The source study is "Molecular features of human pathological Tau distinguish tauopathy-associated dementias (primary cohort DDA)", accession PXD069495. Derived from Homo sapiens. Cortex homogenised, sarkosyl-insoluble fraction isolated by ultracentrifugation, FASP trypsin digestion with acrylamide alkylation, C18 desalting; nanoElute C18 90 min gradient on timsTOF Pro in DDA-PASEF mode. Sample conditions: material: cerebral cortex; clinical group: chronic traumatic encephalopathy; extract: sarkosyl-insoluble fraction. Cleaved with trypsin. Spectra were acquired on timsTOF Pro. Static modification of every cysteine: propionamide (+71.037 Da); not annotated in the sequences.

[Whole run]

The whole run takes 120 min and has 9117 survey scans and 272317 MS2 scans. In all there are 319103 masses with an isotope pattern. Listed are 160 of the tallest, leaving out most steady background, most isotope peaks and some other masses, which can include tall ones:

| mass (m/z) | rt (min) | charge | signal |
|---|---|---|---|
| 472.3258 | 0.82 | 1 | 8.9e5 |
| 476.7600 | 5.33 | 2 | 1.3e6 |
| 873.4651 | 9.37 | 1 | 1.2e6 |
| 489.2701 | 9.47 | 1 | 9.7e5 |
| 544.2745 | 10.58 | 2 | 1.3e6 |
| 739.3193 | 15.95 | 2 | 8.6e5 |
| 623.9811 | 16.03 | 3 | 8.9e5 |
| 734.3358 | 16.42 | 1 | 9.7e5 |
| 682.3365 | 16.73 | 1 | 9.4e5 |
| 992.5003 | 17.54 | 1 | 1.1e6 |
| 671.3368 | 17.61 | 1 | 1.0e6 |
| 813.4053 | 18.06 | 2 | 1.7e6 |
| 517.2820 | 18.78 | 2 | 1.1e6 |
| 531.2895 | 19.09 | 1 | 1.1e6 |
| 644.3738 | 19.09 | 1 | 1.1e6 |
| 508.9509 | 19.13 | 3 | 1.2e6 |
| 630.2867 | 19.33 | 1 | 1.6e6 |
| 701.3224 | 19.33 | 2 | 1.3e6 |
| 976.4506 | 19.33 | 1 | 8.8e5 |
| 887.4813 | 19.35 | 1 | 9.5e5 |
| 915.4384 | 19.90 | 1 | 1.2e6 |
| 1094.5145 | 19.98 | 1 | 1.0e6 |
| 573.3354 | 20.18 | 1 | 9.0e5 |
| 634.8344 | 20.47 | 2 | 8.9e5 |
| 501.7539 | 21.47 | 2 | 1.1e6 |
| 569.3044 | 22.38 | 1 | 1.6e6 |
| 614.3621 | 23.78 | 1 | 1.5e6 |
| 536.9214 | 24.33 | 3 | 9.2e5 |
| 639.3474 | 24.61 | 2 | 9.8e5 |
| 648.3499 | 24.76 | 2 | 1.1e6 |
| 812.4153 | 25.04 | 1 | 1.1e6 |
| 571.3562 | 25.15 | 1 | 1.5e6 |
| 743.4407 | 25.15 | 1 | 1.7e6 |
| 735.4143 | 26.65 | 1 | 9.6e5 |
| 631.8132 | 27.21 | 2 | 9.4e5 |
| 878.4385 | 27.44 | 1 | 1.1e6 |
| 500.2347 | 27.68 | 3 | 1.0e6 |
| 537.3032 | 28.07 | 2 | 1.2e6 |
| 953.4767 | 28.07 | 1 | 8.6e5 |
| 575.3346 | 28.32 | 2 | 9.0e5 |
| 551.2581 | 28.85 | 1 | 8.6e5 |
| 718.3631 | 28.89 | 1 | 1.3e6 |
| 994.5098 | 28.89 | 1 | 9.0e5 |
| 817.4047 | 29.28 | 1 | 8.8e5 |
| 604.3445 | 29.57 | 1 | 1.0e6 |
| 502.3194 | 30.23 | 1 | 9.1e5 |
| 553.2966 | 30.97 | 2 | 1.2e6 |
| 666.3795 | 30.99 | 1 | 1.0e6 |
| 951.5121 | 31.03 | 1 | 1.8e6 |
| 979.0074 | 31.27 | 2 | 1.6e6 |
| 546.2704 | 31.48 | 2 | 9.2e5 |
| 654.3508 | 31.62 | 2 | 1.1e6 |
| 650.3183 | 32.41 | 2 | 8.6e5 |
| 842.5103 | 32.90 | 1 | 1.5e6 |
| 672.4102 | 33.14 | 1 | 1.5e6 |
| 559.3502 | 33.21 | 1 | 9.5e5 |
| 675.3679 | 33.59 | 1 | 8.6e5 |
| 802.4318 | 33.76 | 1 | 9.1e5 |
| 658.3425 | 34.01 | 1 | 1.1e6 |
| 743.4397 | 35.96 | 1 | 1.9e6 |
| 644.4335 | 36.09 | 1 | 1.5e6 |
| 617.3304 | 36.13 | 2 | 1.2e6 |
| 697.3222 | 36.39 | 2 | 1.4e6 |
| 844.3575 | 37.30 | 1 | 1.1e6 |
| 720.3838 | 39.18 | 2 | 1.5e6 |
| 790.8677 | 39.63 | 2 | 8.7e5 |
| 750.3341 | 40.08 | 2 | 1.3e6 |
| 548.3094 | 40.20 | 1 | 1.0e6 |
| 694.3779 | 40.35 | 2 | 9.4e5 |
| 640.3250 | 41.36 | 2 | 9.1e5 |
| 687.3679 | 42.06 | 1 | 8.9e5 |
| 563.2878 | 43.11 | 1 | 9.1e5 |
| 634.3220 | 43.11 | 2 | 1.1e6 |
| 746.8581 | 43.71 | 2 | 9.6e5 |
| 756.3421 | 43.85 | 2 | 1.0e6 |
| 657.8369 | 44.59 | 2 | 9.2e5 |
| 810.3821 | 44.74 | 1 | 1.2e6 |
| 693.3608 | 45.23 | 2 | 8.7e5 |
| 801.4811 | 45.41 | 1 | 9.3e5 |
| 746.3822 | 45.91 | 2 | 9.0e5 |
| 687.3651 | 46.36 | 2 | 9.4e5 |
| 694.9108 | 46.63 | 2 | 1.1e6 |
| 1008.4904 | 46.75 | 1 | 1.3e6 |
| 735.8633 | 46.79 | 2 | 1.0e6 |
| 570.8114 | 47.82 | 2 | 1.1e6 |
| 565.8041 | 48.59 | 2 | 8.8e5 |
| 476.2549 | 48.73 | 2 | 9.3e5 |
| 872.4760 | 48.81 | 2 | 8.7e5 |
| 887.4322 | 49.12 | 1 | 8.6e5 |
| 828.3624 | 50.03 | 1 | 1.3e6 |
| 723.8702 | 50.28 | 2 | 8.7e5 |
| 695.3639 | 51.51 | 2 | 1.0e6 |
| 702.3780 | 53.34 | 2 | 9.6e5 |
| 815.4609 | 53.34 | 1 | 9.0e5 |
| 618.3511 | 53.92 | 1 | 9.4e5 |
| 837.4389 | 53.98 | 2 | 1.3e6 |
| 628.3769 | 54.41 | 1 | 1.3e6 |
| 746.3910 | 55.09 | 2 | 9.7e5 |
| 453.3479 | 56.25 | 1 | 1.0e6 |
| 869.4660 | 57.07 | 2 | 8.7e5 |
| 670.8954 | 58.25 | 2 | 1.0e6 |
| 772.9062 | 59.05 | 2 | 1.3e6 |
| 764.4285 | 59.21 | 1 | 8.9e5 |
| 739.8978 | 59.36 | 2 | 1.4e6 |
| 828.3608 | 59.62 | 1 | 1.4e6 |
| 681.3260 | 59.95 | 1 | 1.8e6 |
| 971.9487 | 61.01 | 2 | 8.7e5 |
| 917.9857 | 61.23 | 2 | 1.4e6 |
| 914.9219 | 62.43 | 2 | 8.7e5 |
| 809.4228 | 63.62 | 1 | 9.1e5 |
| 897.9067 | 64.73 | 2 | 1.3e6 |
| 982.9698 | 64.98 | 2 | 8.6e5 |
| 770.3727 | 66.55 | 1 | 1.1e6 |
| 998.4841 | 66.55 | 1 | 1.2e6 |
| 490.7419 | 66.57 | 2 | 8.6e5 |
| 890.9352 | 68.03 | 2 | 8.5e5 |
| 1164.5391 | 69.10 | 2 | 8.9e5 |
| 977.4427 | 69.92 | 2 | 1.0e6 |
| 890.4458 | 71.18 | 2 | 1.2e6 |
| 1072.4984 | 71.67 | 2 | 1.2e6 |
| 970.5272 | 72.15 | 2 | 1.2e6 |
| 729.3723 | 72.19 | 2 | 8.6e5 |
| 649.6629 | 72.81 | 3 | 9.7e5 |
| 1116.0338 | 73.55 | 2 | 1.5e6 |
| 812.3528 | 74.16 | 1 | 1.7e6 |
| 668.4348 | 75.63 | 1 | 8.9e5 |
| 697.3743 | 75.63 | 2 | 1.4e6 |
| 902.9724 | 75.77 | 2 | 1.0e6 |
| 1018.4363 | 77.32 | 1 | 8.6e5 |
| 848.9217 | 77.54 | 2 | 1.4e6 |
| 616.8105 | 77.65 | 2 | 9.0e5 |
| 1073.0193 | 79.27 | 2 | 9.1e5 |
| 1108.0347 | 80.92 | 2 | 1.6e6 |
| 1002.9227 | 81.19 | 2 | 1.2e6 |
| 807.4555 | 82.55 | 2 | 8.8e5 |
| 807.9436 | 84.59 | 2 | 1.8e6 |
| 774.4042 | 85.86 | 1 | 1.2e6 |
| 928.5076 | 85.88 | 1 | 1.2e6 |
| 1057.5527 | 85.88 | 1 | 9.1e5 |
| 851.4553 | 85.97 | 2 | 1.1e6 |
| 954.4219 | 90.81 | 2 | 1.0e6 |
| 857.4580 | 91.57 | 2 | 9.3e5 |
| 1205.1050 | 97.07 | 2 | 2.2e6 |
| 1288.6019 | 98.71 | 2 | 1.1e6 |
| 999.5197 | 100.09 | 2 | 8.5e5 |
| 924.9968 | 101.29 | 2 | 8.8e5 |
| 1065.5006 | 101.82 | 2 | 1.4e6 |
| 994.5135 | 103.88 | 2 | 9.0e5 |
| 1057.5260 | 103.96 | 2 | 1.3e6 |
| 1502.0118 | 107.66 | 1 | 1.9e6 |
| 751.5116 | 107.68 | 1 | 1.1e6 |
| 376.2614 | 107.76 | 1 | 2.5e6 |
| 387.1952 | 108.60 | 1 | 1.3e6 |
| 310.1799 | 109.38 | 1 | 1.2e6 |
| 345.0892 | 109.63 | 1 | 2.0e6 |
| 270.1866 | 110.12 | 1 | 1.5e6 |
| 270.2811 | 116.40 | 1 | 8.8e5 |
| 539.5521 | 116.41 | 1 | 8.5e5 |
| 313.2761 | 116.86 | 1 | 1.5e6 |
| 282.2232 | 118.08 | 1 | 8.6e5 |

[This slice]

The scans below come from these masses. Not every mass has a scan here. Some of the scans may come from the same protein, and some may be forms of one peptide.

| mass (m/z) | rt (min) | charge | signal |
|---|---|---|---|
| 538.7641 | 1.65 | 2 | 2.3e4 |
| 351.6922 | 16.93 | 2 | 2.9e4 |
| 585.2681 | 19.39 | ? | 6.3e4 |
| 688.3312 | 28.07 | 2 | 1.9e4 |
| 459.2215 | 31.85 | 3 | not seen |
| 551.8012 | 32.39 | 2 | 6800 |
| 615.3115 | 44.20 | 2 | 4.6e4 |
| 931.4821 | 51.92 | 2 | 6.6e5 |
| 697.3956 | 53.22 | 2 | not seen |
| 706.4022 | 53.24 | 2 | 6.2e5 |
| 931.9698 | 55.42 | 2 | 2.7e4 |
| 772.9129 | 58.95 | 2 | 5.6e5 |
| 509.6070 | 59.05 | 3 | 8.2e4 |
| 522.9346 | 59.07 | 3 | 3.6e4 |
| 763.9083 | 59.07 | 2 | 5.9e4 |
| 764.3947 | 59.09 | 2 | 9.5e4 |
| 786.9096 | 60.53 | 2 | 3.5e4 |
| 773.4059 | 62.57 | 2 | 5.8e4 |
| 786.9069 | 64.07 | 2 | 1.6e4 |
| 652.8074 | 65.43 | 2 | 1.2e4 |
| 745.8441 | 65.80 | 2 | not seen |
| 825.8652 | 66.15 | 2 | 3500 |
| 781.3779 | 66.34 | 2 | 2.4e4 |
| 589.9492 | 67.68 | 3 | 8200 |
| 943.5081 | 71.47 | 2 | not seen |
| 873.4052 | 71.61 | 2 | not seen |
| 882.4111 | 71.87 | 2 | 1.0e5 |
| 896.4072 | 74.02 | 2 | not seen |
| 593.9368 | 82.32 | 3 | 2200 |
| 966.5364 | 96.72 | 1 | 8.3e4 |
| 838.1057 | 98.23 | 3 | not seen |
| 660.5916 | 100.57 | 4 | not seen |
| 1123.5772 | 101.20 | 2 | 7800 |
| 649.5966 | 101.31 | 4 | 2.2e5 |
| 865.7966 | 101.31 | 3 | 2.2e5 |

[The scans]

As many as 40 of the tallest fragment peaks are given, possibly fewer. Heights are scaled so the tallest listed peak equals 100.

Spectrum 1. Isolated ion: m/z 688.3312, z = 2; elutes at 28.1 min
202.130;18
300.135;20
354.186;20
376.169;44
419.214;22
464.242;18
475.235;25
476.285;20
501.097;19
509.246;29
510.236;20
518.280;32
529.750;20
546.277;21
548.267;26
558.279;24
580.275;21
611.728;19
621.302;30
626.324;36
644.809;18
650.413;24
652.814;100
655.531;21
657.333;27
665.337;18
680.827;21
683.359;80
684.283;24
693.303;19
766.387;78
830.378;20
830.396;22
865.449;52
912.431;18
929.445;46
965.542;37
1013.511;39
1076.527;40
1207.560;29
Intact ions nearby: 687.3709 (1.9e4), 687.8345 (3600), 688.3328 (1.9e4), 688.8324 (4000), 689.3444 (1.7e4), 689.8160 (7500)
Annotation:
- 626.324: y(5)
- 683.359: y(6)
- 830.378: y(7)
- 929.445: y(8)
- 1076.527: y(9)
- 1207.560: y(10)
- 652.814: y(11)²⁺
- 300.135: b(3)
- 546.277: b(5)
- 693.303: b(6)
- 509.246: y(4)-H2O
- 510.236: y(4)-NH3
- 665.337: y(6)-H2O
- 766.387: y(7)-CH4SO
- 865.449: y(8)-CH4SO
- 912.431: y(8)-NH3
- 529.750: y(9)-H2O²⁺
- 518.280: a(5)
- 376.169: internal PMF
- 475.235: internal PMFV
Best hit: APMFVM[+15.9949]GVNHEK - 99%
From: Glyceraldehyde-3-phosphate dehydrogenase (GAPDH, P04406)

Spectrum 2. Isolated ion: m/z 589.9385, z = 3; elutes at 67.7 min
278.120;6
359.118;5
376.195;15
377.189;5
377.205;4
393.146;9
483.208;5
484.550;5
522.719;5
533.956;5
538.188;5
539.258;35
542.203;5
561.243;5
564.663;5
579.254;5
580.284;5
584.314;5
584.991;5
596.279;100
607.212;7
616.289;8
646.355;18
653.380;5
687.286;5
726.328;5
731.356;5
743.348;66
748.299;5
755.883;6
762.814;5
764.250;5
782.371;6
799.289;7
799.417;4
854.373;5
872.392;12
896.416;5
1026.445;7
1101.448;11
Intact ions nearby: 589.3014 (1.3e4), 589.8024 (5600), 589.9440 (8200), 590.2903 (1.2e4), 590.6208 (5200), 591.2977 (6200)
Annotation:
- 376.195: y(3)
- 539.258: y(4)
- 596.279: y(5)
- 743.348: y(6)
- 872.392: y(7)
- 782.371: b(6)
- 896.416: b(7)
- 579.254: y(5)-NH3
- 726.328: y(6)-NH3
- 854.373: y(7)-H2O
- 359.118: internal DNE
Best hit: LISW[+3.9949]YDNEFGYSNR - 80%
From: Glyceraldehyde-3-phosphate dehydrogenase (GAPDH, P04406), if the peptide is right

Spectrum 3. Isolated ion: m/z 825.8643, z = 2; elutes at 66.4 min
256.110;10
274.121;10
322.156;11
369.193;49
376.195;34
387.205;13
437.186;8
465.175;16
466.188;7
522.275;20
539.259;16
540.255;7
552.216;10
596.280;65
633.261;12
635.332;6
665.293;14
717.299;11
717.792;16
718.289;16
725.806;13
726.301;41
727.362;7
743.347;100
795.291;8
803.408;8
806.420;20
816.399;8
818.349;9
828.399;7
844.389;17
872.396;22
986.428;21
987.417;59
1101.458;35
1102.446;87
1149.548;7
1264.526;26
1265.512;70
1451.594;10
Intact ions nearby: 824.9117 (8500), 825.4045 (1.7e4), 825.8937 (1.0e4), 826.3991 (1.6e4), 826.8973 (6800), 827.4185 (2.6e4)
Annotation:
- 376.195: y(3)
- 539.259: y(4)
- 596.280: y(5)
- 743.347: y(6)
- 872.396: y(7)
- 986.428: y(8)
- 1101.458: y(9)
- 1264.526: y(10)
- 725.806: y(11)²⁺
- 387.205: b(3)
- 665.293: b(5)
- 717.299: y(11)-NH3²⁺
- 369.193: b(3)-H2O
- 256.110: internal SW-H2O
- 274.121: internal SW
- 437.186: internal SWY
- 465.175: internal WYD
Best hit: ISWYDNEFGYSNR - 99%
From: Glyceraldehyde-3-phosphate dehydrogenase (GAPDH, P04406)

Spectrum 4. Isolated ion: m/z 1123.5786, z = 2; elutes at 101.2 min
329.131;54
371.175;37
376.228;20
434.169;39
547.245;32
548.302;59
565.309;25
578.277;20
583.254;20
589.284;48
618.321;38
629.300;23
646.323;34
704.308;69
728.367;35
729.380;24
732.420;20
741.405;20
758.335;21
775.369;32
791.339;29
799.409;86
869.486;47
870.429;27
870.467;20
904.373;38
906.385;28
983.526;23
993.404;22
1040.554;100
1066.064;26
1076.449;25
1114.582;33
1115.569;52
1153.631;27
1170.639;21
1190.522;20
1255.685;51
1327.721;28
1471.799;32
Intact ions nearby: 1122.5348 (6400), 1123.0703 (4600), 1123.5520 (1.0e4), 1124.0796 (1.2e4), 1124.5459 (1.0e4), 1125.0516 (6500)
Annotation:
- 548.302: y(5)
- 732.420: y(7)
- 869.486: y(8)
- 1170.639: y(11)
- 1471.799: y(14)
- 1066.064: y(20)²⁺
- 434.169: b(4)
- 547.245: b(5)
- 646.323: b(6)
- 775.369: b(7)
- 1153.631: y(11)-NH3
- 629.300: b(6)-NH3
- 758.335: b(7)-NH3
- 618.321: a(6)
- 1114.582: parent-H2O²⁺
Best hit: DNFGIVEGLMTTVHAITATQK - 90%
From: Glyceraldehyde-3-phosphate dehydrogenase (GAPDH, P04406)

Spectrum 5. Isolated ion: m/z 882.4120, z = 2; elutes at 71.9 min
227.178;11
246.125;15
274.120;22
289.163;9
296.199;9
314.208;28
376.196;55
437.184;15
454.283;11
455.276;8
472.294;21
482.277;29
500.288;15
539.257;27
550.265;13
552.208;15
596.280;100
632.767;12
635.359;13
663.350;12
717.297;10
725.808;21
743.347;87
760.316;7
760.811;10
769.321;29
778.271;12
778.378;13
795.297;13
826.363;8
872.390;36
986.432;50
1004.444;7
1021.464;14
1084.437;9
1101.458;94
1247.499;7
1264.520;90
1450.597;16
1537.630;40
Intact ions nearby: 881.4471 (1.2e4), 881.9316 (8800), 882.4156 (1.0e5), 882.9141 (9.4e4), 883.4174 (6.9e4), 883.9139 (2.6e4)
Relative to scan 3, the neutral mass is about 113.10 Da heavier. Recurring here: scan 3's y(4), y(5), y(6), y(7), y(8), y(9), y(10) and y(11)²⁺. Moved by the same mass: scan 3's b(3) to 500.288 (b(4) here), b(5) to 778.378 (b(6) here).
Annotation:
- 289.163: y(2)
- 376.196: y(3)
- 539.257: y(4)
- 596.280: y(5)
- 743.347: y(6)
- 872.390: y(7)
- 986.432: y(8)
- 1101.458: y(9)
- 1264.520: y(10)
- 632.767: y(10)²⁺
- 1450.597: y(11)
- 725.808: y(11)²⁺
- 1537.630: y(12)
- 769.321: y(12)²⁺
- 227.178: b(2)
- 314.208: b(3)
- 500.288: b(4)
- 663.350: b(5)
- 778.378: b(6)
- 1021.464: b(8)
- 1084.437: y(9)-NH3
- 1247.499: y(10)-NH3
- 717.297: y(11)-NH3²⁺
- 760.316: y(12)-H2O²⁺
- 760.811: y(12)-NH3²⁺
- 296.199: b(3)-H2O
- 482.277: b(4)-H2O
- 1004.444: b(8)-NH3
- 472.294: a(4)
- 635.359: a(5)
- 246.125: internal SW-CO
- 274.120: internal SW
- 437.184: internal SWY
- 550.265: internal ISWY
- 552.208: internal SWYD
Best hit: LISWYDNEFGYSNR - 99%
From: Glyceraldehyde-3-phosphate dehydrogenase (GAPDH, P04406)

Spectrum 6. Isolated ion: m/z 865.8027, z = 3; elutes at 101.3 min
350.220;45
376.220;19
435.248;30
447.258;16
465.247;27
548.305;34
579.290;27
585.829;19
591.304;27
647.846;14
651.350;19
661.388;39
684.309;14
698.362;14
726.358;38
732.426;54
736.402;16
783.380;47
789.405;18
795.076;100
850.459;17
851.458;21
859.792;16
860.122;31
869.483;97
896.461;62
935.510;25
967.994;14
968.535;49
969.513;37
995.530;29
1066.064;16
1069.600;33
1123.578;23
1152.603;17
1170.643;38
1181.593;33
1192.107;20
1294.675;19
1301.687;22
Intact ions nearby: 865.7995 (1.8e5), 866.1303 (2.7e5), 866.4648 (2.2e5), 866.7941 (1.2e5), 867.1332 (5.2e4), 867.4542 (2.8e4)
Relative to scan 4, the neutral mass is about 349.24 Da heavier. The peaks in common include that scan's y(5), y(7), y(8), y(11) and y(20)²⁺.
Annotation:
- 376.220: y(3)
- 447.258: y(4)
- 548.305: y(5)
- 661.388: y(6)
- 732.426: y(7)
- 869.483: y(8)
- 435.248: y(8)²⁺
- 1069.600: y(10)
- 1170.643: y(11)
- 585.829: y(11)²⁺
- 1301.687: y(12)
- 651.350: y(12)²⁺
- 736.402: y(14)²⁺
- 850.459: y(16)²⁺
- 935.510: y(18)²⁺
- 1066.064: y(20)²⁺
- 1123.578: y(21)²⁺
- 1192.107: y(22)²⁺
- 795.076: y(22)³⁺
- 350.220: b(3)
- 465.247: b(4)
- 579.290: b(5)
- 726.358: b(6)
- 783.380: b(7)
- 896.461: b(8)
- 995.530: b(9)
- 1181.593: b(11)
- 591.304: b(11)²⁺
- 1294.675: b(12)
- 647.846: b(12)²⁺
- 967.994: b(18)²⁺
- 698.362: a(6)
- 859.792: parent-H2O³⁺
- 860.122: parent-NH3³⁺
Best hit: VIHDNFGIVEGLMTTVHAITATQK - 99%
From: Glyceraldehyde-3-phosphate dehydrogenase (GAPDH, P04406)

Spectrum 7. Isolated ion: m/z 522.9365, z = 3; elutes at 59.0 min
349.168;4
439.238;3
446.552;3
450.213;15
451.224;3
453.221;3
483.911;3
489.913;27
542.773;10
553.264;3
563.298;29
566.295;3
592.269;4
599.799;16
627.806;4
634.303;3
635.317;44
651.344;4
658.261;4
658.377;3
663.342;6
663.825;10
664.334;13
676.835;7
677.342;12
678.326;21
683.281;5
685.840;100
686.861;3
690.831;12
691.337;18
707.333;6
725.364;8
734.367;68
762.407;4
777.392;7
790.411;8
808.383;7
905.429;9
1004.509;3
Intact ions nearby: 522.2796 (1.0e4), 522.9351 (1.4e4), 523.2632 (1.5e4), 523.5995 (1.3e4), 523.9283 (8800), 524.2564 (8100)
Annotation: nothing assigned
Best hit: no reliable match

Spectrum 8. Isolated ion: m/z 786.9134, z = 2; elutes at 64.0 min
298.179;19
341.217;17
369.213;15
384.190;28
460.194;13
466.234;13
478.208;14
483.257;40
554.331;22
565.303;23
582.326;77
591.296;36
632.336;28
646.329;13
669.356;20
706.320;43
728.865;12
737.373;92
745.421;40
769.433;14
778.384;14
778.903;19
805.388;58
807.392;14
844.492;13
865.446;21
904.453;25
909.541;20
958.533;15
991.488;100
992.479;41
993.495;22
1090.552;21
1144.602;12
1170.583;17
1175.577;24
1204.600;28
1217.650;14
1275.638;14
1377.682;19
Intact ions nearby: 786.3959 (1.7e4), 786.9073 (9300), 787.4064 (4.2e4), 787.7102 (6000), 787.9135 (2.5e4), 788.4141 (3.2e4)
Annotation:
- 478.208: y(3)
- 591.296: y(4)
- 706.320: y(5)
- 805.388: y(6)
- 904.453: y(7)
- 991.488: y(8)
- 1090.552: y(9)
- 1204.600: y(10)
- 1275.638: y(11)
- 737.373: y(13)²⁺
- 298.179: b(3)
- 369.213: b(4)
- 483.257: b(5)
- 582.326: b(6)
- 669.356: b(7)
- 460.194: y(3)-H2O
- 728.865: y(13)-NH3²⁺
- 466.234: b(5)-NH3
- 565.303: b(6)-NH3
- 341.217: a(4)
- 554.331: a(6)
- 384.190: internal PTAN
Best hit: VPTANVSVVDLT[+27.9949]CR - 90%
From: Glyceraldehyde-3-phosphate dehydrogenase (GAPDH, P04406)

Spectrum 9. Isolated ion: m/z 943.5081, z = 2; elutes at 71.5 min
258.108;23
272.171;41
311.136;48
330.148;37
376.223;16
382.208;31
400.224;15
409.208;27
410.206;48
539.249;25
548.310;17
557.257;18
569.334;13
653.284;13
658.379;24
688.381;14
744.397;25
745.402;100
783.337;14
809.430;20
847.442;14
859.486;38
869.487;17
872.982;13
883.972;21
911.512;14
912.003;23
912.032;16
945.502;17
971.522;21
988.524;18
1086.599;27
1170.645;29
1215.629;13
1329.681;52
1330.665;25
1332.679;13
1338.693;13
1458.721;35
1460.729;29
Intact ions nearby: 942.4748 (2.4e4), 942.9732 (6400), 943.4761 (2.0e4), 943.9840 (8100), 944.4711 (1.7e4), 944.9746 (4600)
Relative to scan 4, this peptide measures about 360.14 Da lighter. Recurring here: scan 4's y(5), y(8) and y(11).
Annotation:
- 376.223: y(3)
- 548.310: y(5)
- 869.487: y(8)
- 1170.645: y(11)
- 744.397: y(14)²⁺
- 569.334: b(6)
- 1338.693: b(13)
- 911.512: parent-CH4SO²⁺
Best hit: GIVEGLM[+15.9949]TTVHAITATQK - 55%
From: Glyceraldehyde-3-phosphate dehydrogenase (GAPDH, P04406), if the peptide is right

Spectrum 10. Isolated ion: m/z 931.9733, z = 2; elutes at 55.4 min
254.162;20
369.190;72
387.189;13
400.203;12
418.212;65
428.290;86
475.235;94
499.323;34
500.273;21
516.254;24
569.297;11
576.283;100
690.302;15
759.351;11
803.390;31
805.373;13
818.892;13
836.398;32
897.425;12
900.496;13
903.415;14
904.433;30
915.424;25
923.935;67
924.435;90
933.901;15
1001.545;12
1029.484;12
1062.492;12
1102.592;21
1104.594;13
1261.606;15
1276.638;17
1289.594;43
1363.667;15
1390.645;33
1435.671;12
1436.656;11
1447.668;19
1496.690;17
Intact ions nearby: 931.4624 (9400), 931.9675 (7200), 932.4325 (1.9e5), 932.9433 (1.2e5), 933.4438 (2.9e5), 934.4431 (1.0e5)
Annotation:
- 428.290: y(4)
- 499.323: y(5)
- 900.496: y(8)
- 1001.545: y(9)
- 1102.592: y(10)
- 1276.638: y(11)
- 1363.667: y(12)
- 818.892: y(15)²⁺
- 500.273: b(5)
- 1435.671: b(13)
- 569.297: b(6)-H2O
- 387.189: internal ISN[+0.9840]A
Best hit: IISN[+0.9840]ASCTTNCLAPLAK - 90%
From: Glyceraldehyde-3-phosphate dehydrogenase (GAPDH, P04406)

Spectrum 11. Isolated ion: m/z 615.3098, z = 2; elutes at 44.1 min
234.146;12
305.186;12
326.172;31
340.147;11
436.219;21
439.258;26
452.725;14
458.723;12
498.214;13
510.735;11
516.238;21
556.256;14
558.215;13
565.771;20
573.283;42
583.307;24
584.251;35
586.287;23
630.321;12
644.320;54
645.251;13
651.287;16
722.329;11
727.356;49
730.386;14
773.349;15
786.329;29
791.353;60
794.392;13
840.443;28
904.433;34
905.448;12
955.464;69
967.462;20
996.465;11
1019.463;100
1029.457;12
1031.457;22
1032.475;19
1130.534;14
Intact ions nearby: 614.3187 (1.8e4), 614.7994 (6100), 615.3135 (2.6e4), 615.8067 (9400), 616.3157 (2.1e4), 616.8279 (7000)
Annotation: nothing assigned
Best hit: no peptide assigned

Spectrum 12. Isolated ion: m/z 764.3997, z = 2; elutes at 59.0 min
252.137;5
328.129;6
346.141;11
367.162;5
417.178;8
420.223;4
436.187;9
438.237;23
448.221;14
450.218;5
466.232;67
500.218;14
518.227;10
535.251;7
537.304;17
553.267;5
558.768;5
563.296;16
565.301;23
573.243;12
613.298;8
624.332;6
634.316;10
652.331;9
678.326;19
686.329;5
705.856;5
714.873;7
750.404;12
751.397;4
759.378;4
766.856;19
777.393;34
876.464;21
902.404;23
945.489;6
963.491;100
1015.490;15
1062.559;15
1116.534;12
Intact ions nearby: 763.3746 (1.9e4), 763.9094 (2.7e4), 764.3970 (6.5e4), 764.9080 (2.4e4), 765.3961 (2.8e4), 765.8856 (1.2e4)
Annotation:
- 450.218: y(3)
- 563.296: y(4)
- 678.326: y(5)
- 777.393: y(6)
- 876.464: y(7)
- 963.491: y(8)
- 1062.559: y(9)
- 714.873: y(13)²⁺
- 466.232: b(5)
- 565.301: b(6)
- 652.331: b(7)
- 751.397: b(8)
- 759.378: y(6)-H2O
- 945.489: y(8)-H2O
- 705.856: y(13)-H2O²⁺
- 448.221: b(5)-H2O
- 634.316: b(7)-H2O
- 438.237: a(5)
- 537.304: a(6)
- 367.162: internal PTAN[-17.0265]
- 553.267: internal PTAN[-17.0265]VS
Best hit: VPTAN[-17.0265]VSVVDLTCR - 70%
From: Glyceraldehyde-3-phosphate dehydrogenase (GAPDH, P04406), if the peptide is right

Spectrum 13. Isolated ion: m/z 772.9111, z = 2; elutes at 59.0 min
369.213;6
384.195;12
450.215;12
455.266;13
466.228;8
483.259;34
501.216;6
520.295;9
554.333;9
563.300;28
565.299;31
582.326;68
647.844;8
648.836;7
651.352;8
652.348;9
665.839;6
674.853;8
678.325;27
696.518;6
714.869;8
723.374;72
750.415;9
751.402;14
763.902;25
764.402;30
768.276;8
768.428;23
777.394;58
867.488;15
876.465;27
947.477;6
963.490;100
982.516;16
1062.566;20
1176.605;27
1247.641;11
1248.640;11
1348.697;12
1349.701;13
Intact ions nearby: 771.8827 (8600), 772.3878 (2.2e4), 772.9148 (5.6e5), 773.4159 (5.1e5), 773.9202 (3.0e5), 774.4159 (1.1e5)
Compared with scan 8, the neutral mass is about 28.00 Da lighter. Shared peaks include that scan's b(4), b(5) and b(6). Moved by the same mass: that scan's y(4) to 563.300, y(5) to 678.325, y(6) to 777.394, y(7) to 876.465, y(8) to 963.490.
Annotation:
- 450.215: y(3)
- 563.300: y(4)
- 678.325: y(5)
- 777.394: y(6)
- 876.465: y(7)
- 963.490: y(8)
- 1062.566: y(9)
- 1176.605: y(10)
- 1247.641: y(11)
- 1348.697: y(12)
- 674.853: y(12)²⁺
- 723.374: y(13)²⁺
- 369.213: b(4)
- 483.259: b(5)
- 582.326: b(6)
- 768.428: b(8)
- 867.488: b(9)
- 982.516: b(10)
- 665.839: y(12)-H2O²⁺
- 714.869: y(13)-NH3²⁺
- 466.228: b(5)-NH3
- 565.299: b(6)-NH3
- 651.352: b(7)-H2O
- 750.415: b(8)-H2O
- 751.402: b(8)-NH3
- 554.333: a(6)
- 763.902: parent-H2O²⁺
- 764.402: parent-NH3²⁺
- 1248.640: y(11) isotope
- 1349.701: y(12) isotope
Best hit: VPTANVSVVDLTCR - 99%
From: Glyceraldehyde-3-phosphate dehydrogenase (GAPDH, P04406)

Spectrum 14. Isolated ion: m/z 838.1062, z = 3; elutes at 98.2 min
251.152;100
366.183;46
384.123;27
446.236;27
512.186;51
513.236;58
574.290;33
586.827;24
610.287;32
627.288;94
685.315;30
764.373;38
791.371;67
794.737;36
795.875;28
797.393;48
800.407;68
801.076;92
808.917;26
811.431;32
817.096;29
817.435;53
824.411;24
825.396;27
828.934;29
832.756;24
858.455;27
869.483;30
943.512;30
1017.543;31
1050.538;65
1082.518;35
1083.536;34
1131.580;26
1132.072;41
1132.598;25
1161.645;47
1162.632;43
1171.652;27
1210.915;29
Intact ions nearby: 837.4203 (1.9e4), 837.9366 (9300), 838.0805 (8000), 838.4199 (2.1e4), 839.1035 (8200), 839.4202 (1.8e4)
Annotation:
- 869.483: y(8)
- 808.917: y(15)²⁺
- 858.455: y(16)²⁺
- 943.512: y(18)²⁺
- 1131.580: y(21)²⁺
- 251.152: b(2)
- 366.183: b(3)
- 627.288: b(5)
- 797.393: b(7)
- 1082.518: b(10)
- 800.407: y(15)-NH3²⁺
- 764.373: b(14)-NH3²⁺
- 1132.072: y(21)²⁺ isotope
Best hit: IHDNFGIVEGLM[+15.9949]TTVHAITATQK - 90%
From: Glyceraldehyde-3-phosphate dehydrogenase (GAPDH, P04406)

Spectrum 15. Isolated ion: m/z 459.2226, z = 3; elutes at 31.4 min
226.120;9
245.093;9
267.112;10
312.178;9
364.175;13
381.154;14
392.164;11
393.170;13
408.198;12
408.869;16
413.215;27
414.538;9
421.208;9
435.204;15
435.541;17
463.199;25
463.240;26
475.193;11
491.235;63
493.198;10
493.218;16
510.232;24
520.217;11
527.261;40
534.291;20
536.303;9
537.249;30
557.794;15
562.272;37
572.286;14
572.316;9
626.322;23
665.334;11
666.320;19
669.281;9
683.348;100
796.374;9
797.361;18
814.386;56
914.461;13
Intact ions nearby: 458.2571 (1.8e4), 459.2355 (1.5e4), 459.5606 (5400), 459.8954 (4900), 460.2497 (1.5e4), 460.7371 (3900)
Annotation:
- 413.215: y(3)
- 527.261: y(4)
- 626.322: y(5)
- 683.348: y(6)
- 814.386: y(7)
- 435.541: y(11)³⁺
- 463.199: b(4)
- 562.272: b(5)
- 510.232: y(4)-NH3
- 665.334: y(6)-H2O
- 666.320: y(6)-NH3
- 796.374: y(7)-H2O
- 797.361: y(7)-NH3
- 435.204: a(4)
- 381.154: internal NHE
- 392.164: internal PM[+15.9949]F
- 408.198: internal GVNH
- 491.235: internal PM[+15.9949]FV
Best hit: APM[+15.9949]FVMGVNHEK - 95%; AP[+15.9949]MFVMGVNHEK - 5%
Localization is not certain.
From: Glyceraldehyde-3-phosphate dehydrogenase (GAPDH, P04406)

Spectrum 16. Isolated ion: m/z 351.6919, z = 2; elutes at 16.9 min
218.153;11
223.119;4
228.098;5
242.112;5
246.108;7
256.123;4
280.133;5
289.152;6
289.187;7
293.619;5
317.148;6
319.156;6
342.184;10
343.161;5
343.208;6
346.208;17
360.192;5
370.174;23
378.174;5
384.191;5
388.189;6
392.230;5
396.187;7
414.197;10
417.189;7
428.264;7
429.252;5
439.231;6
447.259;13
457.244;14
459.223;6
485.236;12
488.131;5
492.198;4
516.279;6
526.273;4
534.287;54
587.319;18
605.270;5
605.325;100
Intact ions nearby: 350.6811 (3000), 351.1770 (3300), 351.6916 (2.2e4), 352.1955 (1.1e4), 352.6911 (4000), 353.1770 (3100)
Annotation:
- 218.153: y(2)
- 289.187: y(3)
- 346.208: y(4)
- 447.259: y(5)
- 534.287: y(6)
- 605.325: y(7)
- 414.197: b(5)
- 485.236: b(6)
- 429.252: y(5)-H2O
- 516.279: y(6)-H2O
- 587.319: y(7)-H2O
- 396.187: b(5)-H2O
- 457.244: a(6)
- 228.098: internal STG-H2O
- 246.108: internal STG
- 317.148: internal ASTG
Best hit: PASTGAAK - 99%
From: Glyceraldehyde-3-phosphate dehydrogenase (GAPDH, P04406) (or a close relative)

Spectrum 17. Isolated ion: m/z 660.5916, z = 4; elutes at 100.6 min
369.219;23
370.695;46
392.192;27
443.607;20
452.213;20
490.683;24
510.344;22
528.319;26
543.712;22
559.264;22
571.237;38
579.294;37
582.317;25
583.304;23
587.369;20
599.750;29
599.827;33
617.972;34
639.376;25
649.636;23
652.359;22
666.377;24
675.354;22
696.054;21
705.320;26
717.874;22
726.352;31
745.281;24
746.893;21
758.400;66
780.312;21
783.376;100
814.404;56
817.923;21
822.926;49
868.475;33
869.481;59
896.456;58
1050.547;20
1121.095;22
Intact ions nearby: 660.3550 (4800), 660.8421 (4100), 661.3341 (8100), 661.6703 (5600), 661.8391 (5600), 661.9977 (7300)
Annotation:
- 869.481: y(8)
- 599.827: y(11)²⁺
- 758.400: y(14)²⁺
- 822.926: y(15)²⁺
- 579.294: b(5)
- 726.352: b(6)
- 783.376: b(7)
- 392.192: b(7)²⁺
- 896.456: b(8)
- 814.404: y(15)-NH3²⁺
Best hit: VIHDNFGIVEGLM[+15.9949]T[+27.9949]TVHAITATQK - 20%; VIHDNFGIVEGLM[+15.9949]TT[+27.9949]VHAITATQK - 20%
Localization is not certain.
From: Glyceraldehyde-3-phosphate dehydrogenase (GAPDH, P04406), if the peptide is right

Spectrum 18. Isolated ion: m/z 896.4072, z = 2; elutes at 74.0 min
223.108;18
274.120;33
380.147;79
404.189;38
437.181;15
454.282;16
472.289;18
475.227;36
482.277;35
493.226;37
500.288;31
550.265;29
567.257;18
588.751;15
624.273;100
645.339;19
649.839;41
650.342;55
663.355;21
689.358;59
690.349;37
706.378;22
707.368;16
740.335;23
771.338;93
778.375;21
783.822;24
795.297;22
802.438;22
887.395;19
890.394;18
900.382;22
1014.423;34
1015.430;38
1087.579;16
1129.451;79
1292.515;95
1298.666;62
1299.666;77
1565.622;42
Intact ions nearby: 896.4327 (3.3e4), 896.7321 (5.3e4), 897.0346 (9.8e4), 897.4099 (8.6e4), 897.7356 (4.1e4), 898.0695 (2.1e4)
Against scan 5, this peptide measures about 27.99 Da heavier. Recurring here: that scan's b(4), b(5) and b(6). Shifted by that mass: that scan's y(3) to 404.189, y(4) to 567.257, y(5) to 624.273, y(6) to 771.338, y(7) to 900.382.
Annotation:
- 404.189: y(3)
- 567.257: y(4)
- 624.273: y(5)
- 771.338: y(6)
- 900.382: y(7)
- 1014.423: y(8)
- 1129.451: y(9)
- 1292.515: y(10)
- 1565.622: y(12)
- 500.288: b(4)
- 663.355: b(5)
- 778.375: b(6)
- 482.277: b(4)-H2O
- 645.339: b(5)-H2O
- 472.289: a(4)
- 887.395: parent-H2O²⁺
- 274.120: internal SW
- 437.181: internal SWY
- 550.265: internal ISWY
- 1015.430: y(8) isotope
Best hit: LISWYDNEFGYS[+27.9949]NR - 85%
From: Glyceraldehyde-3-phosphate dehydrogenase (GAPDH, P04406)

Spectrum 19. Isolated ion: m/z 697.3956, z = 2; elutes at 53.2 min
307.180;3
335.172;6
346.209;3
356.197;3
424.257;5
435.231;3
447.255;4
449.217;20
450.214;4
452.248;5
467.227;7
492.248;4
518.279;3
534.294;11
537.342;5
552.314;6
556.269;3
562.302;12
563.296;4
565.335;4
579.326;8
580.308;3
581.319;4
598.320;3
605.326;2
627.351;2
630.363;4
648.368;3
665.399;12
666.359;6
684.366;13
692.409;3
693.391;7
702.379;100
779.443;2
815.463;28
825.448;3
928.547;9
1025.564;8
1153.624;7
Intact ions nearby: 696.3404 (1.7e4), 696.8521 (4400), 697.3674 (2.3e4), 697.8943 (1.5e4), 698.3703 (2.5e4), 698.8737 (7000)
Annotation: nothing assigned
Best hit: unidentified

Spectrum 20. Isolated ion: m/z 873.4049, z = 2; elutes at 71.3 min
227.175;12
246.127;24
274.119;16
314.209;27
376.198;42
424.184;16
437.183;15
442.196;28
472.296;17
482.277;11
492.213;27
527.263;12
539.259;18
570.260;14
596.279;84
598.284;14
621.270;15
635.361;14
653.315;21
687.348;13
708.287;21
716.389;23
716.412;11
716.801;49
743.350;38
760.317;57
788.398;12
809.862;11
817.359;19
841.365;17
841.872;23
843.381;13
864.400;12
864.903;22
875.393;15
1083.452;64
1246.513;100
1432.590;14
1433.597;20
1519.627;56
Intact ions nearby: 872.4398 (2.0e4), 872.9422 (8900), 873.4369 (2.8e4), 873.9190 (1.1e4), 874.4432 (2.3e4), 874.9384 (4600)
Relative to scan 5, the neutral mass is about 18.01 Da lighter. Shared peaks include that scan's b(2), b(3), y(3), y(4), y(5) and y(6). Moved by the same mass, divided by the ion's charge: that scan's y(9) to 1083.452, y(10) to 1246.513, y(11) to 1432.590, y(11)²⁺ to 716.801, y(12) to 1519.627.
Annotation:
- 376.198: y(3)
- 539.259: y(4)
- 596.279: y(5)
- 743.350: y(6)
- 1083.452: y(9)
- 1246.513: y(10)
- 1432.590: y(11)
- 716.801: y(11)²⁺
- 1519.627: y(12)
- 760.317: y(12)²⁺
- 227.175: b(2)
- 314.209: b(3)
- 708.287: y(11)-NH3²⁺
- 482.277: b(4)-H2O
- 875.393: b(7)-NH3
- 864.400: parent-H2O²⁺
- 274.119: internal SW
- 437.183: internal SWY
- 864.903: parent-H2O²⁺ isotope
- 1433.597: y(11) isotope
Best hit: LISWYDNE[-18.0106]FGYSNR - 50%; LISWYD[-18.0106]NEFGYSNR - 40%
Localization is not certain.
From: Glyceraldehyde-3-phosphate dehydrogenase (GAPDH, P04406)

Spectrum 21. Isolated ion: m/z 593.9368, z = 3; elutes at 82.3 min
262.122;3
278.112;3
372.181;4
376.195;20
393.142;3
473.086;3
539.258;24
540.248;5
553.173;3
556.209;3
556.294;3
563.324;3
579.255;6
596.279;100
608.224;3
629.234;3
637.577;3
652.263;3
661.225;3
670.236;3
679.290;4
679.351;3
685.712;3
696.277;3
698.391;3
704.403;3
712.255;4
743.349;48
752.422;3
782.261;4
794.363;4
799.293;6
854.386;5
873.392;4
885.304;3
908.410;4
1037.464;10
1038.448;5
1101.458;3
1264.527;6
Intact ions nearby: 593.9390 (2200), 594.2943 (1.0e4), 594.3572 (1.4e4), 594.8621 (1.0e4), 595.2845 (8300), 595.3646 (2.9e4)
Against scan 5, this peptide measures about 15.98 Da heavier. The peaks in common include that scan's y(3), y(4), y(5), y(6), y(9) and y(10). Moved by the same mass: that scan's b(6) to 794.363, b(8) to 1037.464.
Annotation:
- 376.195: y(3)
- 539.258: y(4)
- 596.279: y(5)
- 743.349: y(6)
- 372.181: y(6)²⁺
- 1101.458: y(9)
- 1264.527: y(10)
- 679.351: b(5)
- 794.363: b(6)
- 908.410: b(7)
- 1037.464: b(8)
- 579.255: y(5)-NH3
- 854.386: y(7)-H2O
- 393.142: internal YDN
Best hit: LISW[+15.9949]YDNEFGYSNR - 70%
From: Glyceraldehyde-3-phosphate dehydrogenase (GAPDH, P04406), if the peptide is right

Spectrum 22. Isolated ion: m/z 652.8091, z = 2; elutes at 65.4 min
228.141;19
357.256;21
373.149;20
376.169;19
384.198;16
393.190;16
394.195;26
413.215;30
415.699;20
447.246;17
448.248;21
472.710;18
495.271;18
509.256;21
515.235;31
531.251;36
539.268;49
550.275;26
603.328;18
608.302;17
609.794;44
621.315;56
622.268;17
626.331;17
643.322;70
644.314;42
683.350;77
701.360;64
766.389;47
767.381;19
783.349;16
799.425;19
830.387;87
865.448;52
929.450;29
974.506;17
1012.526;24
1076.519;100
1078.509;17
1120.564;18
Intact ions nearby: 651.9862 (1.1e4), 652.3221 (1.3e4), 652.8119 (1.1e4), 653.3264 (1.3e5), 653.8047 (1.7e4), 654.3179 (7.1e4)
Relative to scan 15, the neutral mass is about 71.04 Da lighter. Shared peaks include that scan's y(3), y(5) and y(6).
Annotation:
- 413.215: y(3)
- 626.331: y(5)
- 683.350: y(6)
- 830.387: y(7)
- 415.699: y(7)²⁺
- 929.450: y(8)
- 1076.519: y(9)
- 376.169: b(3)
- 622.268: b(5)
- 515.235: b(9)²⁺
- 509.256: y(4)-H2O
- 766.389: y(7)-CH4SO
- 865.448: y(8)-CH4SO
- 1012.526: y(9)-CH4SO
Best hit: PMFVM[+15.9949]GVNHEK - 99%
From: Glyceraldehyde-3-phosphate dehydrogenase (GAPDH, P04406)

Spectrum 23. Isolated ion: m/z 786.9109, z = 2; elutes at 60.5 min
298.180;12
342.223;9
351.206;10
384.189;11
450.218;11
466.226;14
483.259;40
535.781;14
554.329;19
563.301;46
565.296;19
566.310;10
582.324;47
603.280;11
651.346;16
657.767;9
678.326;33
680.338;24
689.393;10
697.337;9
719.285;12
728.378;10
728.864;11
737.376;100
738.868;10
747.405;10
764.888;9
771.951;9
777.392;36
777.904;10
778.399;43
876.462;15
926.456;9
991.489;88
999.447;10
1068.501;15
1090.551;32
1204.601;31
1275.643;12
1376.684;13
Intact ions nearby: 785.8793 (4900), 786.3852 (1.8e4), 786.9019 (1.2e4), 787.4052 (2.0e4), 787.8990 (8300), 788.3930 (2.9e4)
The same precursor as scan 8, but 4 min earlier. A modification may sit on another residue here, which would move the fragments between the two sites. Recurring here: that scan's b(3), b(5), b(6), y(8), y(9), y(10), y(11) and y(13)²⁺.
Annotation:
- 450.218: y(3)
- 563.301: y(4)
- 678.326: y(5)
- 777.392: y(6)
- 876.462: y(7)
- 991.489: y(8)
- 1090.551: y(9)
- 1204.601: y(10)
- 1275.643: y(11)
- 1376.684: y(12)
- 737.376: y(13)²⁺
- 298.180: b(3)
- 483.259: b(5)
- 582.324: b(6)
- 728.378: y(13)-H2O²⁺
- 728.864: y(13)-NH3²⁺
- 351.206: b(4)-H2O
- 466.226: b(5)-NH3
- 565.296: b(6)-NH3
- 680.338: b(7)-NH3
- 554.329: a(6)
- 777.904: parent-H2O²⁺
- 778.399: parent-NH3²⁺
- 384.189: internal PTAN
Best hit: VPTANVS[+27.9949]VVDLTCR - 90%
From: Glyceraldehyde-3-phosphate dehydrogenase (GAPDH, P04406)

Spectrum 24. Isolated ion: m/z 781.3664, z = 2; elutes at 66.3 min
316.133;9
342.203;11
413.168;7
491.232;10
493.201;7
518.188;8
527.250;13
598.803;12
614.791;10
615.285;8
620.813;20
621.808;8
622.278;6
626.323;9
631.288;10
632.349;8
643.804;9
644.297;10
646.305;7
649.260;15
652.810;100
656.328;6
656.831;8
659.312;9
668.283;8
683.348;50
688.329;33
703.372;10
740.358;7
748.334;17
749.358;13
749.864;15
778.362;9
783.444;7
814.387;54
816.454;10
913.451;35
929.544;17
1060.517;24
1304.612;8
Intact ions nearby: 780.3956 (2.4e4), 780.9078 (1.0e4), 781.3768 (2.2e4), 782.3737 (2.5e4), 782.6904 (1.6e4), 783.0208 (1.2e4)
Against scan 1, this peptide measures about 186.07 Da heavier. Shared peaks include that scan's y(5), y(6) and y(11)²⁺.
Annotation:
- 527.250: y(4)
- 626.323: y(5)
- 683.348: y(6)
- 814.387: y(7)
- 913.451: y(8)
- 1060.517: y(9)
- 1304.612: y(11)
- 652.810: y(11)²⁺
- 688.329: y(12)²⁺
- 649.260: b(6)
- 748.334: b(7)
- 620.813: y(11)-CH4SO²⁺
- 643.804: y(11)-H2O²⁺
- 644.297: y(11)-NH3²⁺
- 656.328: y(12)-CH4SO²⁺
- 749.358: parent-CH4SO²⁺
- 316.133: internal APM[+15.9949]
- 491.232: internal PM[+15.9949]FV
- 656.831: y(12)-CH4SO²⁺ isotope
- 749.864: parent-CH4SO²⁺ isotope
Best hit: ADAPM[+15.9949]FVMGVNHEK - 90%; ADAP[+15.9949]MFVMGVNHEK - 5%
Localization is not certain.
From: Glyceraldehyde-3-phosphate dehydrogenase (GAPDH, P04406)

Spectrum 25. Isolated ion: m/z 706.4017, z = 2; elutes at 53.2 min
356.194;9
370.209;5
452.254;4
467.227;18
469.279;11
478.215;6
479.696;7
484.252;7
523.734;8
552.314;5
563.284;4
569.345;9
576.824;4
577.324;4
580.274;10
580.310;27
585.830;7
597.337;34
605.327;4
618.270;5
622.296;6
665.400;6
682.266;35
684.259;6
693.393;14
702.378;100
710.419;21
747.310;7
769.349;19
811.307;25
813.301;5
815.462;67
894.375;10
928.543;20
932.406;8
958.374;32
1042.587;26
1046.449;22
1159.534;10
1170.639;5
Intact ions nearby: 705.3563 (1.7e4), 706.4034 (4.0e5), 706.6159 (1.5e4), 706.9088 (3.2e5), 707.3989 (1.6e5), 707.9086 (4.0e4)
Annotation:
- 605.327: y(7)
- 702.378: y(8)
- 815.462: y(9)
- 928.543: y(10)
- 1042.587: y(11)
- 1170.639: y(12)
- 585.830: y(12)²⁺
- 370.209: b(4)
- 484.252: b(5)
- 597.337: b(6)
- 710.419: b(7)
- 576.824: y(12)-H2O²⁺
- 467.227: b(5)-NH3
- 580.310: b(6)-NH3
- 693.393: b(7)-NH3
- 569.345: a(6)
- 356.194: internal LQN
- 469.279: internal LQNI
- 577.324: y(12)-H2O²⁺ isotope
Best hit: GALQNIIPASTGAAK - 90%
From: Glyceraldehyde-3-phosphate dehydrogenase (GAPDH, P04406)

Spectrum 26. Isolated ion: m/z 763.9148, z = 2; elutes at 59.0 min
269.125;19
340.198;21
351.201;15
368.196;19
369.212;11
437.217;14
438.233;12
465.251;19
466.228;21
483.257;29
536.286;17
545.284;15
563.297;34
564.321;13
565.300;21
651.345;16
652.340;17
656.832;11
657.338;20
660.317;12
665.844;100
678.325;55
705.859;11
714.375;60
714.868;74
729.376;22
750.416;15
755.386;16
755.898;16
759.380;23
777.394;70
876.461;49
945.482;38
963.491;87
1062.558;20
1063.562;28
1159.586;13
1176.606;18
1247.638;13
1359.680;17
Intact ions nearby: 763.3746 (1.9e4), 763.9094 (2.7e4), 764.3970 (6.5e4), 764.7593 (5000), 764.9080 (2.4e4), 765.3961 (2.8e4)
Relative to scan 13, the neutral mass is about 17.99 Da lighter. Recurring here: that scan's y(4), y(5), y(6), y(7), y(8), y(9), y(10) and y(11). Moved by the same mass, divided by the ion's charge: that scan's b(6) to 564.321, y(12)²⁺ to 665.844, y(13)²⁺ to 714.375.
Annotation:
- 563.297: y(4)
- 678.325: y(5)
- 777.394: y(6)
- 876.461: y(7)
- 963.491: y(8)
- 1062.558: y(9)
- 1176.606: y(10)
- 1247.638: y(11)
- 665.844: y(12)²⁺
- 714.375: y(13)²⁺
- 351.201: b(4)
- 465.251: b(5)
- 564.321: b(6)
- 651.345: b(7)
- 750.416: b(8)
- 545.284: y(4)-H2O
- 660.317: y(5)-H2O
- 759.380: y(6)-H2O
- 945.482: y(8)-H2O
- 1159.586: y(10)-NH3
- 656.832: y(12)-H2O²⁺
- 657.338: y(12)-NH3²⁺
- 705.859: y(13)-NH3²⁺
- 755.386: parent-NH3²⁺
- 269.125: internal T[-18.0106]AN
- 368.196: internal T[-18.0106]ANV
Best hit: VPT[-18.0106]ANVSVVDLTCR - 90%
From: Glyceraldehyde-3-phosphate dehydrogenase (GAPDH, P04406)

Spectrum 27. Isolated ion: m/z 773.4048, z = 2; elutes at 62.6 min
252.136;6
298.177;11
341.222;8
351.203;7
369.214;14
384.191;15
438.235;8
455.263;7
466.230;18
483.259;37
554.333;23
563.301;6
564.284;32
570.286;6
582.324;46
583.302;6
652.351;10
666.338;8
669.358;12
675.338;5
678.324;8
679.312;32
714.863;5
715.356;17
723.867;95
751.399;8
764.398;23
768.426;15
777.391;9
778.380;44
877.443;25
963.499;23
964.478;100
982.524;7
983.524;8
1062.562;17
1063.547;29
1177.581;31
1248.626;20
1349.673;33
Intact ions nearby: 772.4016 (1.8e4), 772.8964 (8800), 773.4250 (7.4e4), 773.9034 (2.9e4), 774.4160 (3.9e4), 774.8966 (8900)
Annotation: nothing assigned
Best hit: no confident match

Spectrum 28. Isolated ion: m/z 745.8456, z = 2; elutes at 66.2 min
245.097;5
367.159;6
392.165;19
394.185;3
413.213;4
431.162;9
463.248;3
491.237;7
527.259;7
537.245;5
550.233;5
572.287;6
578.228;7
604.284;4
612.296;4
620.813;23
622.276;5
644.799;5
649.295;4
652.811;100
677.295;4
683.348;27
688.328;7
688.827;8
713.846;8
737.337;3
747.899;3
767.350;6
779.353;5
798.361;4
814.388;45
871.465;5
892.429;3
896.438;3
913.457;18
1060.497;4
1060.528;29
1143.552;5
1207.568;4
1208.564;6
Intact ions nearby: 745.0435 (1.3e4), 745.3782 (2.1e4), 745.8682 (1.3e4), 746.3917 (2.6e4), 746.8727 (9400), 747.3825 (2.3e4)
Compared with scan 24, the neutral mass is about 71.04 Da lighter. Shared peaks include that scan's y(4), y(6), y(7), y(8), y(9), y(11)²⁺ and y(12)²⁺. Shifted by that mass: that scan's b(6) to 578.228 (b(5) here), b(7) to 677.295 (b(6) here).
Annotation:
- 413.213: y(3)
- 527.259: y(4)
- 683.348: y(6)
- 814.388: y(7)
- 913.457: y(8)
- 1060.528: y(9)
- 1207.568: y(10)
- 604.284: y(10)²⁺
- 652.811: y(11)²⁺
- 688.328: y(12)²⁺
- 431.162: b(4)
- 578.228: b(5)
- 677.295: b(6)
- 896.438: y(8)-NH3
- 572.287: y(10)-CH4SO²⁺
- 620.813: y(11)-CH4SO²⁺
- 367.159: b(4)-CH4SO
- 550.233: a(5)
- 713.846: parent-CH4SO²⁺
- 737.337: parent-NH3²⁺
- 245.097: internal PM[+15.9949]
- 392.165: internal PM[+15.9949]F
- 622.276: internal PM[+15.9949]FVM
- 688.827: y(12)²⁺ isotope
Best hit: DAPM[+15.9949]FVMGVNHEK - 99%
From: Glyceraldehyde-3-phosphate dehydrogenase (GAPDH, P04406)

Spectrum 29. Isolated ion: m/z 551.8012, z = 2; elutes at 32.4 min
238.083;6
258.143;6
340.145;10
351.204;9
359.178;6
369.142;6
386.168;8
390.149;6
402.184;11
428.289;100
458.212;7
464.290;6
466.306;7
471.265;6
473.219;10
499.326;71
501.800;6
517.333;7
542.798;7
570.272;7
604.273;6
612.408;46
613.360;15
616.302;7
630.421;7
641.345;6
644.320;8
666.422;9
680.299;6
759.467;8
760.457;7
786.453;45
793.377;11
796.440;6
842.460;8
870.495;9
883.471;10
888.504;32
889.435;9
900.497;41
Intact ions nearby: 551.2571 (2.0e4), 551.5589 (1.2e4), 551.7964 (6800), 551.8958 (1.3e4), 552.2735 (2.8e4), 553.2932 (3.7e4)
Against scan 10, this peptide measures about 760.34 Da lighter. Recurring here: scan 10's y(4), y(5) and y(8).
Annotation:
- 428.289: y(4)
- 499.326: y(5)
- 612.408: y(6)
- 786.453: y(7)
- 900.497: y(8)
- 604.273: b(5)
- 883.471: y(8)-NH3
- 542.798: parent-H2O²⁺
- 473.219: internal NCLA
Best hit: TTNCLAPLAK - 99%
From: Glyceraldehyde-3-phosphate dehydrogenase (GAPDH, P04406) (or a close relative)

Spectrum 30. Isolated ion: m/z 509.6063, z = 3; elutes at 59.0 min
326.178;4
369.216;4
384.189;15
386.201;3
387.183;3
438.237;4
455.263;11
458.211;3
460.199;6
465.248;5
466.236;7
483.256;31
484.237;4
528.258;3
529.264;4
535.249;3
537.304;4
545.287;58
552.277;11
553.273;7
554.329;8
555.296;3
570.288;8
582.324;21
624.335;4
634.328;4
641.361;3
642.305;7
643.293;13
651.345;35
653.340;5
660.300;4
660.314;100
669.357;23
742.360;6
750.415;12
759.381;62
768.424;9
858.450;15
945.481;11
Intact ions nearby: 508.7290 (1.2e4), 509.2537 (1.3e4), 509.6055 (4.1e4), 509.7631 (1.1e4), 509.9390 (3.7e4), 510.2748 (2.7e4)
Relative to scan 13, this peptide measures about 18.01 Da lighter. Recurring here: that scan's b(4), b(5), b(6) and b(8). Shifted by that mass: scan 13's y(4) to 545.287, y(5) to 660.314, y(6) to 759.381, y(7) to 858.450, y(8) to 945.481.
Annotation:
- 545.287: y(4)
- 660.314: y(5)
- 759.381: y(6)
- 858.450: y(7)
- 945.481: y(8)
- 369.216: b(4)
- 483.256: b(5)
- 582.324: b(6)
- 669.357: b(7)
- 768.424: b(8)
- 528.258: y(4)-NH3
- 642.305: y(5)-H2O
- 643.293: y(5)-NH3
- 742.360: y(6)-NH3
- 465.248: b(5)-H2O
- 651.345: b(7)-H2O
- 750.415: b(8)-H2O
- 455.263: a(5)
- 554.329: a(6)
- 641.361: a(7)
- 384.189: internal PTAN
- 386.201: internal TANV
- 570.288: internal PTANVS
Best hit: VPTANVSVVDLT[-18.0106]CR - 85%
From: Glyceraldehyde-3-phosphate dehydrogenase (GAPDH, P04406)

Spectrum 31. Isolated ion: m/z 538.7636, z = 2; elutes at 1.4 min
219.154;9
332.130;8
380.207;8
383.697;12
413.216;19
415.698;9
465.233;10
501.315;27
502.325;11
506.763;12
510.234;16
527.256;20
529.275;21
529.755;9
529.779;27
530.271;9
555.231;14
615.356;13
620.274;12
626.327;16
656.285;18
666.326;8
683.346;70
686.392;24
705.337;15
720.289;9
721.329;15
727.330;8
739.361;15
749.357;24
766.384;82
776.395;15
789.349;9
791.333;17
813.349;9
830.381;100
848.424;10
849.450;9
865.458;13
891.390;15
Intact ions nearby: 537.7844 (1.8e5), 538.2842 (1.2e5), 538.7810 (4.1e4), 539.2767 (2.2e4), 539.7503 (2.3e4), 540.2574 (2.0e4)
Relative to scan 22, the neutral mass is about 228.09 Da lighter. Recurring here: scan 22's y(3), y(5), y(6), y(7) and y(7)²⁺.
Annotation:
- 413.216: y(3)
- 527.256: y(4)
- 626.327: y(5)
- 683.346: y(6)
- 830.381: y(7)
- 415.698: y(7)²⁺
- 465.233: y(8)²⁺
- 510.234: y(4)-NH3
- 666.326: y(6)-NH3
- 766.384: y(7)-CH4SO
- 813.349: y(7)-NH3
- 383.697: y(7)-CH4SO²⁺
- 865.458: y(8)-CH4SO
- 506.763: parent-CH4SO²⁺
- 529.755: parent-H2O²⁺
Best hit: FVM[+15.9949]GVNHEK - 99%
From: Glyceraldehyde-3-phosphate dehydrogenase (GAPDH, P04406)

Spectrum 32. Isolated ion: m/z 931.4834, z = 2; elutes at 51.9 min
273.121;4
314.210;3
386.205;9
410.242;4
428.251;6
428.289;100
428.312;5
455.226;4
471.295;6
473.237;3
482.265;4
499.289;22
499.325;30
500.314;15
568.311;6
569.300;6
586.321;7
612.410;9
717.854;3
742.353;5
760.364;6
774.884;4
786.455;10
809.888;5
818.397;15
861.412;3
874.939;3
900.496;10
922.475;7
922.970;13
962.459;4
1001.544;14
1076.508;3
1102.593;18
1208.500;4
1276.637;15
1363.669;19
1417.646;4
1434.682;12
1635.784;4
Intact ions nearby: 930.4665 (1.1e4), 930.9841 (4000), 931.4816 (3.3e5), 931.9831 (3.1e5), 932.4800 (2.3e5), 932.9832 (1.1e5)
Against scan 10, the neutral mass is about 0.98 Da lighter. Shared peaks include scan 10's y(4), y(5), y(8), y(9), y(10), y(11) and y(12). Shifted by that mass, divided by the ion's charge: that scan's b(5) to 499.289, b(13) to 1434.682, y(15)²⁺ to 818.397.
Annotation:
- 428.289: y(4)
- 499.325: y(5)
- 612.410: y(6)
- 786.455: y(7)
- 900.496: y(8)
- 1001.544: y(9)
- 1102.593: y(10)
- 1276.637: y(11)
- 1363.669: y(12)
- 717.854: y(13)²⁺
- 774.884: y(14)²⁺
- 1635.784: y(15)
- 818.397: y(15)²⁺
- 874.939: y(16)²⁺
- 314.210: b(3)
- 428.251: b(4)
- 499.289: b(5)
- 586.321: b(6)
- 760.364: b(7)
- 861.412: b(8)
- 962.459: b(9)
- 1076.508: b(10)
- 1434.682: b(13)
- 809.888: y(15)-NH3²⁺
- 410.242: b(4)-H2O
- 482.265: b(5)-NH3
- 568.311: b(6)-H2O
- 569.300: b(6)-NH3
- 742.353: b(7)-H2O
- 1417.646: b(13)-NH3
- 471.295: a(5)
- 922.475: parent-H2O²⁺
- 922.970: parent-NH3²⁺
- 273.121: internal SNA
- 386.205: internal ISNA
Best hit: IISNASCTTNCLAPLAK - 99%
From: Glyceraldehyde-3-phosphate dehydrogenase (GAPDH, P04406)

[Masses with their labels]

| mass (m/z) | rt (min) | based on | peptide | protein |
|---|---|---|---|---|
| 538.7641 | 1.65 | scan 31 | FVM[+15.9949]GVNHEK | GAPDH |
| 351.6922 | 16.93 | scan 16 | PASTGAAK | GAPDH (or a close relative) |
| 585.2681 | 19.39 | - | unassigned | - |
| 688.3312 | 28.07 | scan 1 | APMFVM[+15.9949]GVNHEK | GAPDH |
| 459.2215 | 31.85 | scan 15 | APM[+15.9949]FVMGVNHEK (site uncertain) | GAPDH |
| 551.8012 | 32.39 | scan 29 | TTNCLAPLAK | GAPDH (or a close relative) |
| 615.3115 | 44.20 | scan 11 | unassigned | - |
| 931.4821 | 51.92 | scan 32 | IISNASCTTNCLAPLAK | GAPDH |
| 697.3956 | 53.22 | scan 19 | unassigned | - |
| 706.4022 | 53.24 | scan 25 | GALQNIIPASTGAAK | GAPDH |
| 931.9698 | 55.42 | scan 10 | IISN[+0.9840]ASCTTNCLAPLAK | GAPDH |
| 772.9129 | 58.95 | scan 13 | VPTANVSVVDLTCR | GAPDH |
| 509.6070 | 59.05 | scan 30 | VPTANVSVVDLT[-18.0106]CR | GAPDH |
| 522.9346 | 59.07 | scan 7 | unassigned | - |
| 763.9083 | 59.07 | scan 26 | VPT[-18.0106]ANVSVVDLTCR | GAPDH |
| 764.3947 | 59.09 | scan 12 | VPTAN[-17.0265]VSVVDLTCR (uncertain) | GAPDH, if the peptide is right |
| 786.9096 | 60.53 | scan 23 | VPTANVS[+27.9949]VVDLTCR | GAPDH |
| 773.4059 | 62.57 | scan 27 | unassigned | - |
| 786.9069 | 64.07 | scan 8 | VPTANVSVVDLT[+27.9949]CR | GAPDH |
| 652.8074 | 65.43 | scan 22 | PMFVM[+15.9949]GVNHEK | GAPDH |
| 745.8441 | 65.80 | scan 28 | DAPM[+15.9949]FVMGVNHEK | GAPDH |
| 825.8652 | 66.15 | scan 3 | ISWYDNEFGYSNR | GAPDH |
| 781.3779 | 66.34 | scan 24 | ADAPM[+15.9949]FVMGVNHEK (site uncertain) | GAPDH |
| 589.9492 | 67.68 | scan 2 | LISW[+3.9949]YDNEFGYSNR (uncertain) | GAPDH, if the peptide is right |
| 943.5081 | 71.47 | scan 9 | GIVEGLM[+15.9949]TTVHAITATQK (uncertain) | GAPDH, if the peptide is right |
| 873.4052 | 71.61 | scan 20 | LISWYDNE[-18.0106]FGYSNR (site uncertain) | GAPDH |
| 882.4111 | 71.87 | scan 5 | LISWYDNEFGYSNR | GAPDH |
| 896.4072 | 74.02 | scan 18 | LISWYDNEFGYS[+27.9949]NR | GAPDH |
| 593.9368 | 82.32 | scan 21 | LISW[+15.9949]YDNEFGYSNR (uncertain) | GAPDH, if the peptide is right |
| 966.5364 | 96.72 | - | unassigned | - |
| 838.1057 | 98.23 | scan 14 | IHDNFGIVEGLM[+15.9949]TTVHAITATQK | GAPDH |
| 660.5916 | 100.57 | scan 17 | VIHDNFGIVEGLM[+15.9949]T[+27.9949]TVHAITATQK (only a guess) | GAPDH, if the peptide is right |
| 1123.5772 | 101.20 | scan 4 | DNFGIVEGLMTTVHAITATQK | GAPDH |
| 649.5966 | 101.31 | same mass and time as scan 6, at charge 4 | VIHDNFGIVEGLMTTVHAITATQK | GAPDH |
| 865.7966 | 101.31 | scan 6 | VIHDNFGIVEGLMTTVHAITATQK | GAPDH |

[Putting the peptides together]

- Scans 1, 3, 4, 5, 6, 8, 10, 13, 14, 15, 16, 18, 20, 22, 23, 24, 25, 26, 28, 29, 30, 31 and 32: 15 peptides of Glyceraldehyde-3-phosphate dehydrogenase (GAPDH, P04406). These scans cover residues 126-139, 146-186, 201-215, 235-248 and 310-323 of its 335 residues. 2 of the peptides could also come from a close relative. Scans 2, 9, 12, 17 and 21 may belong here too.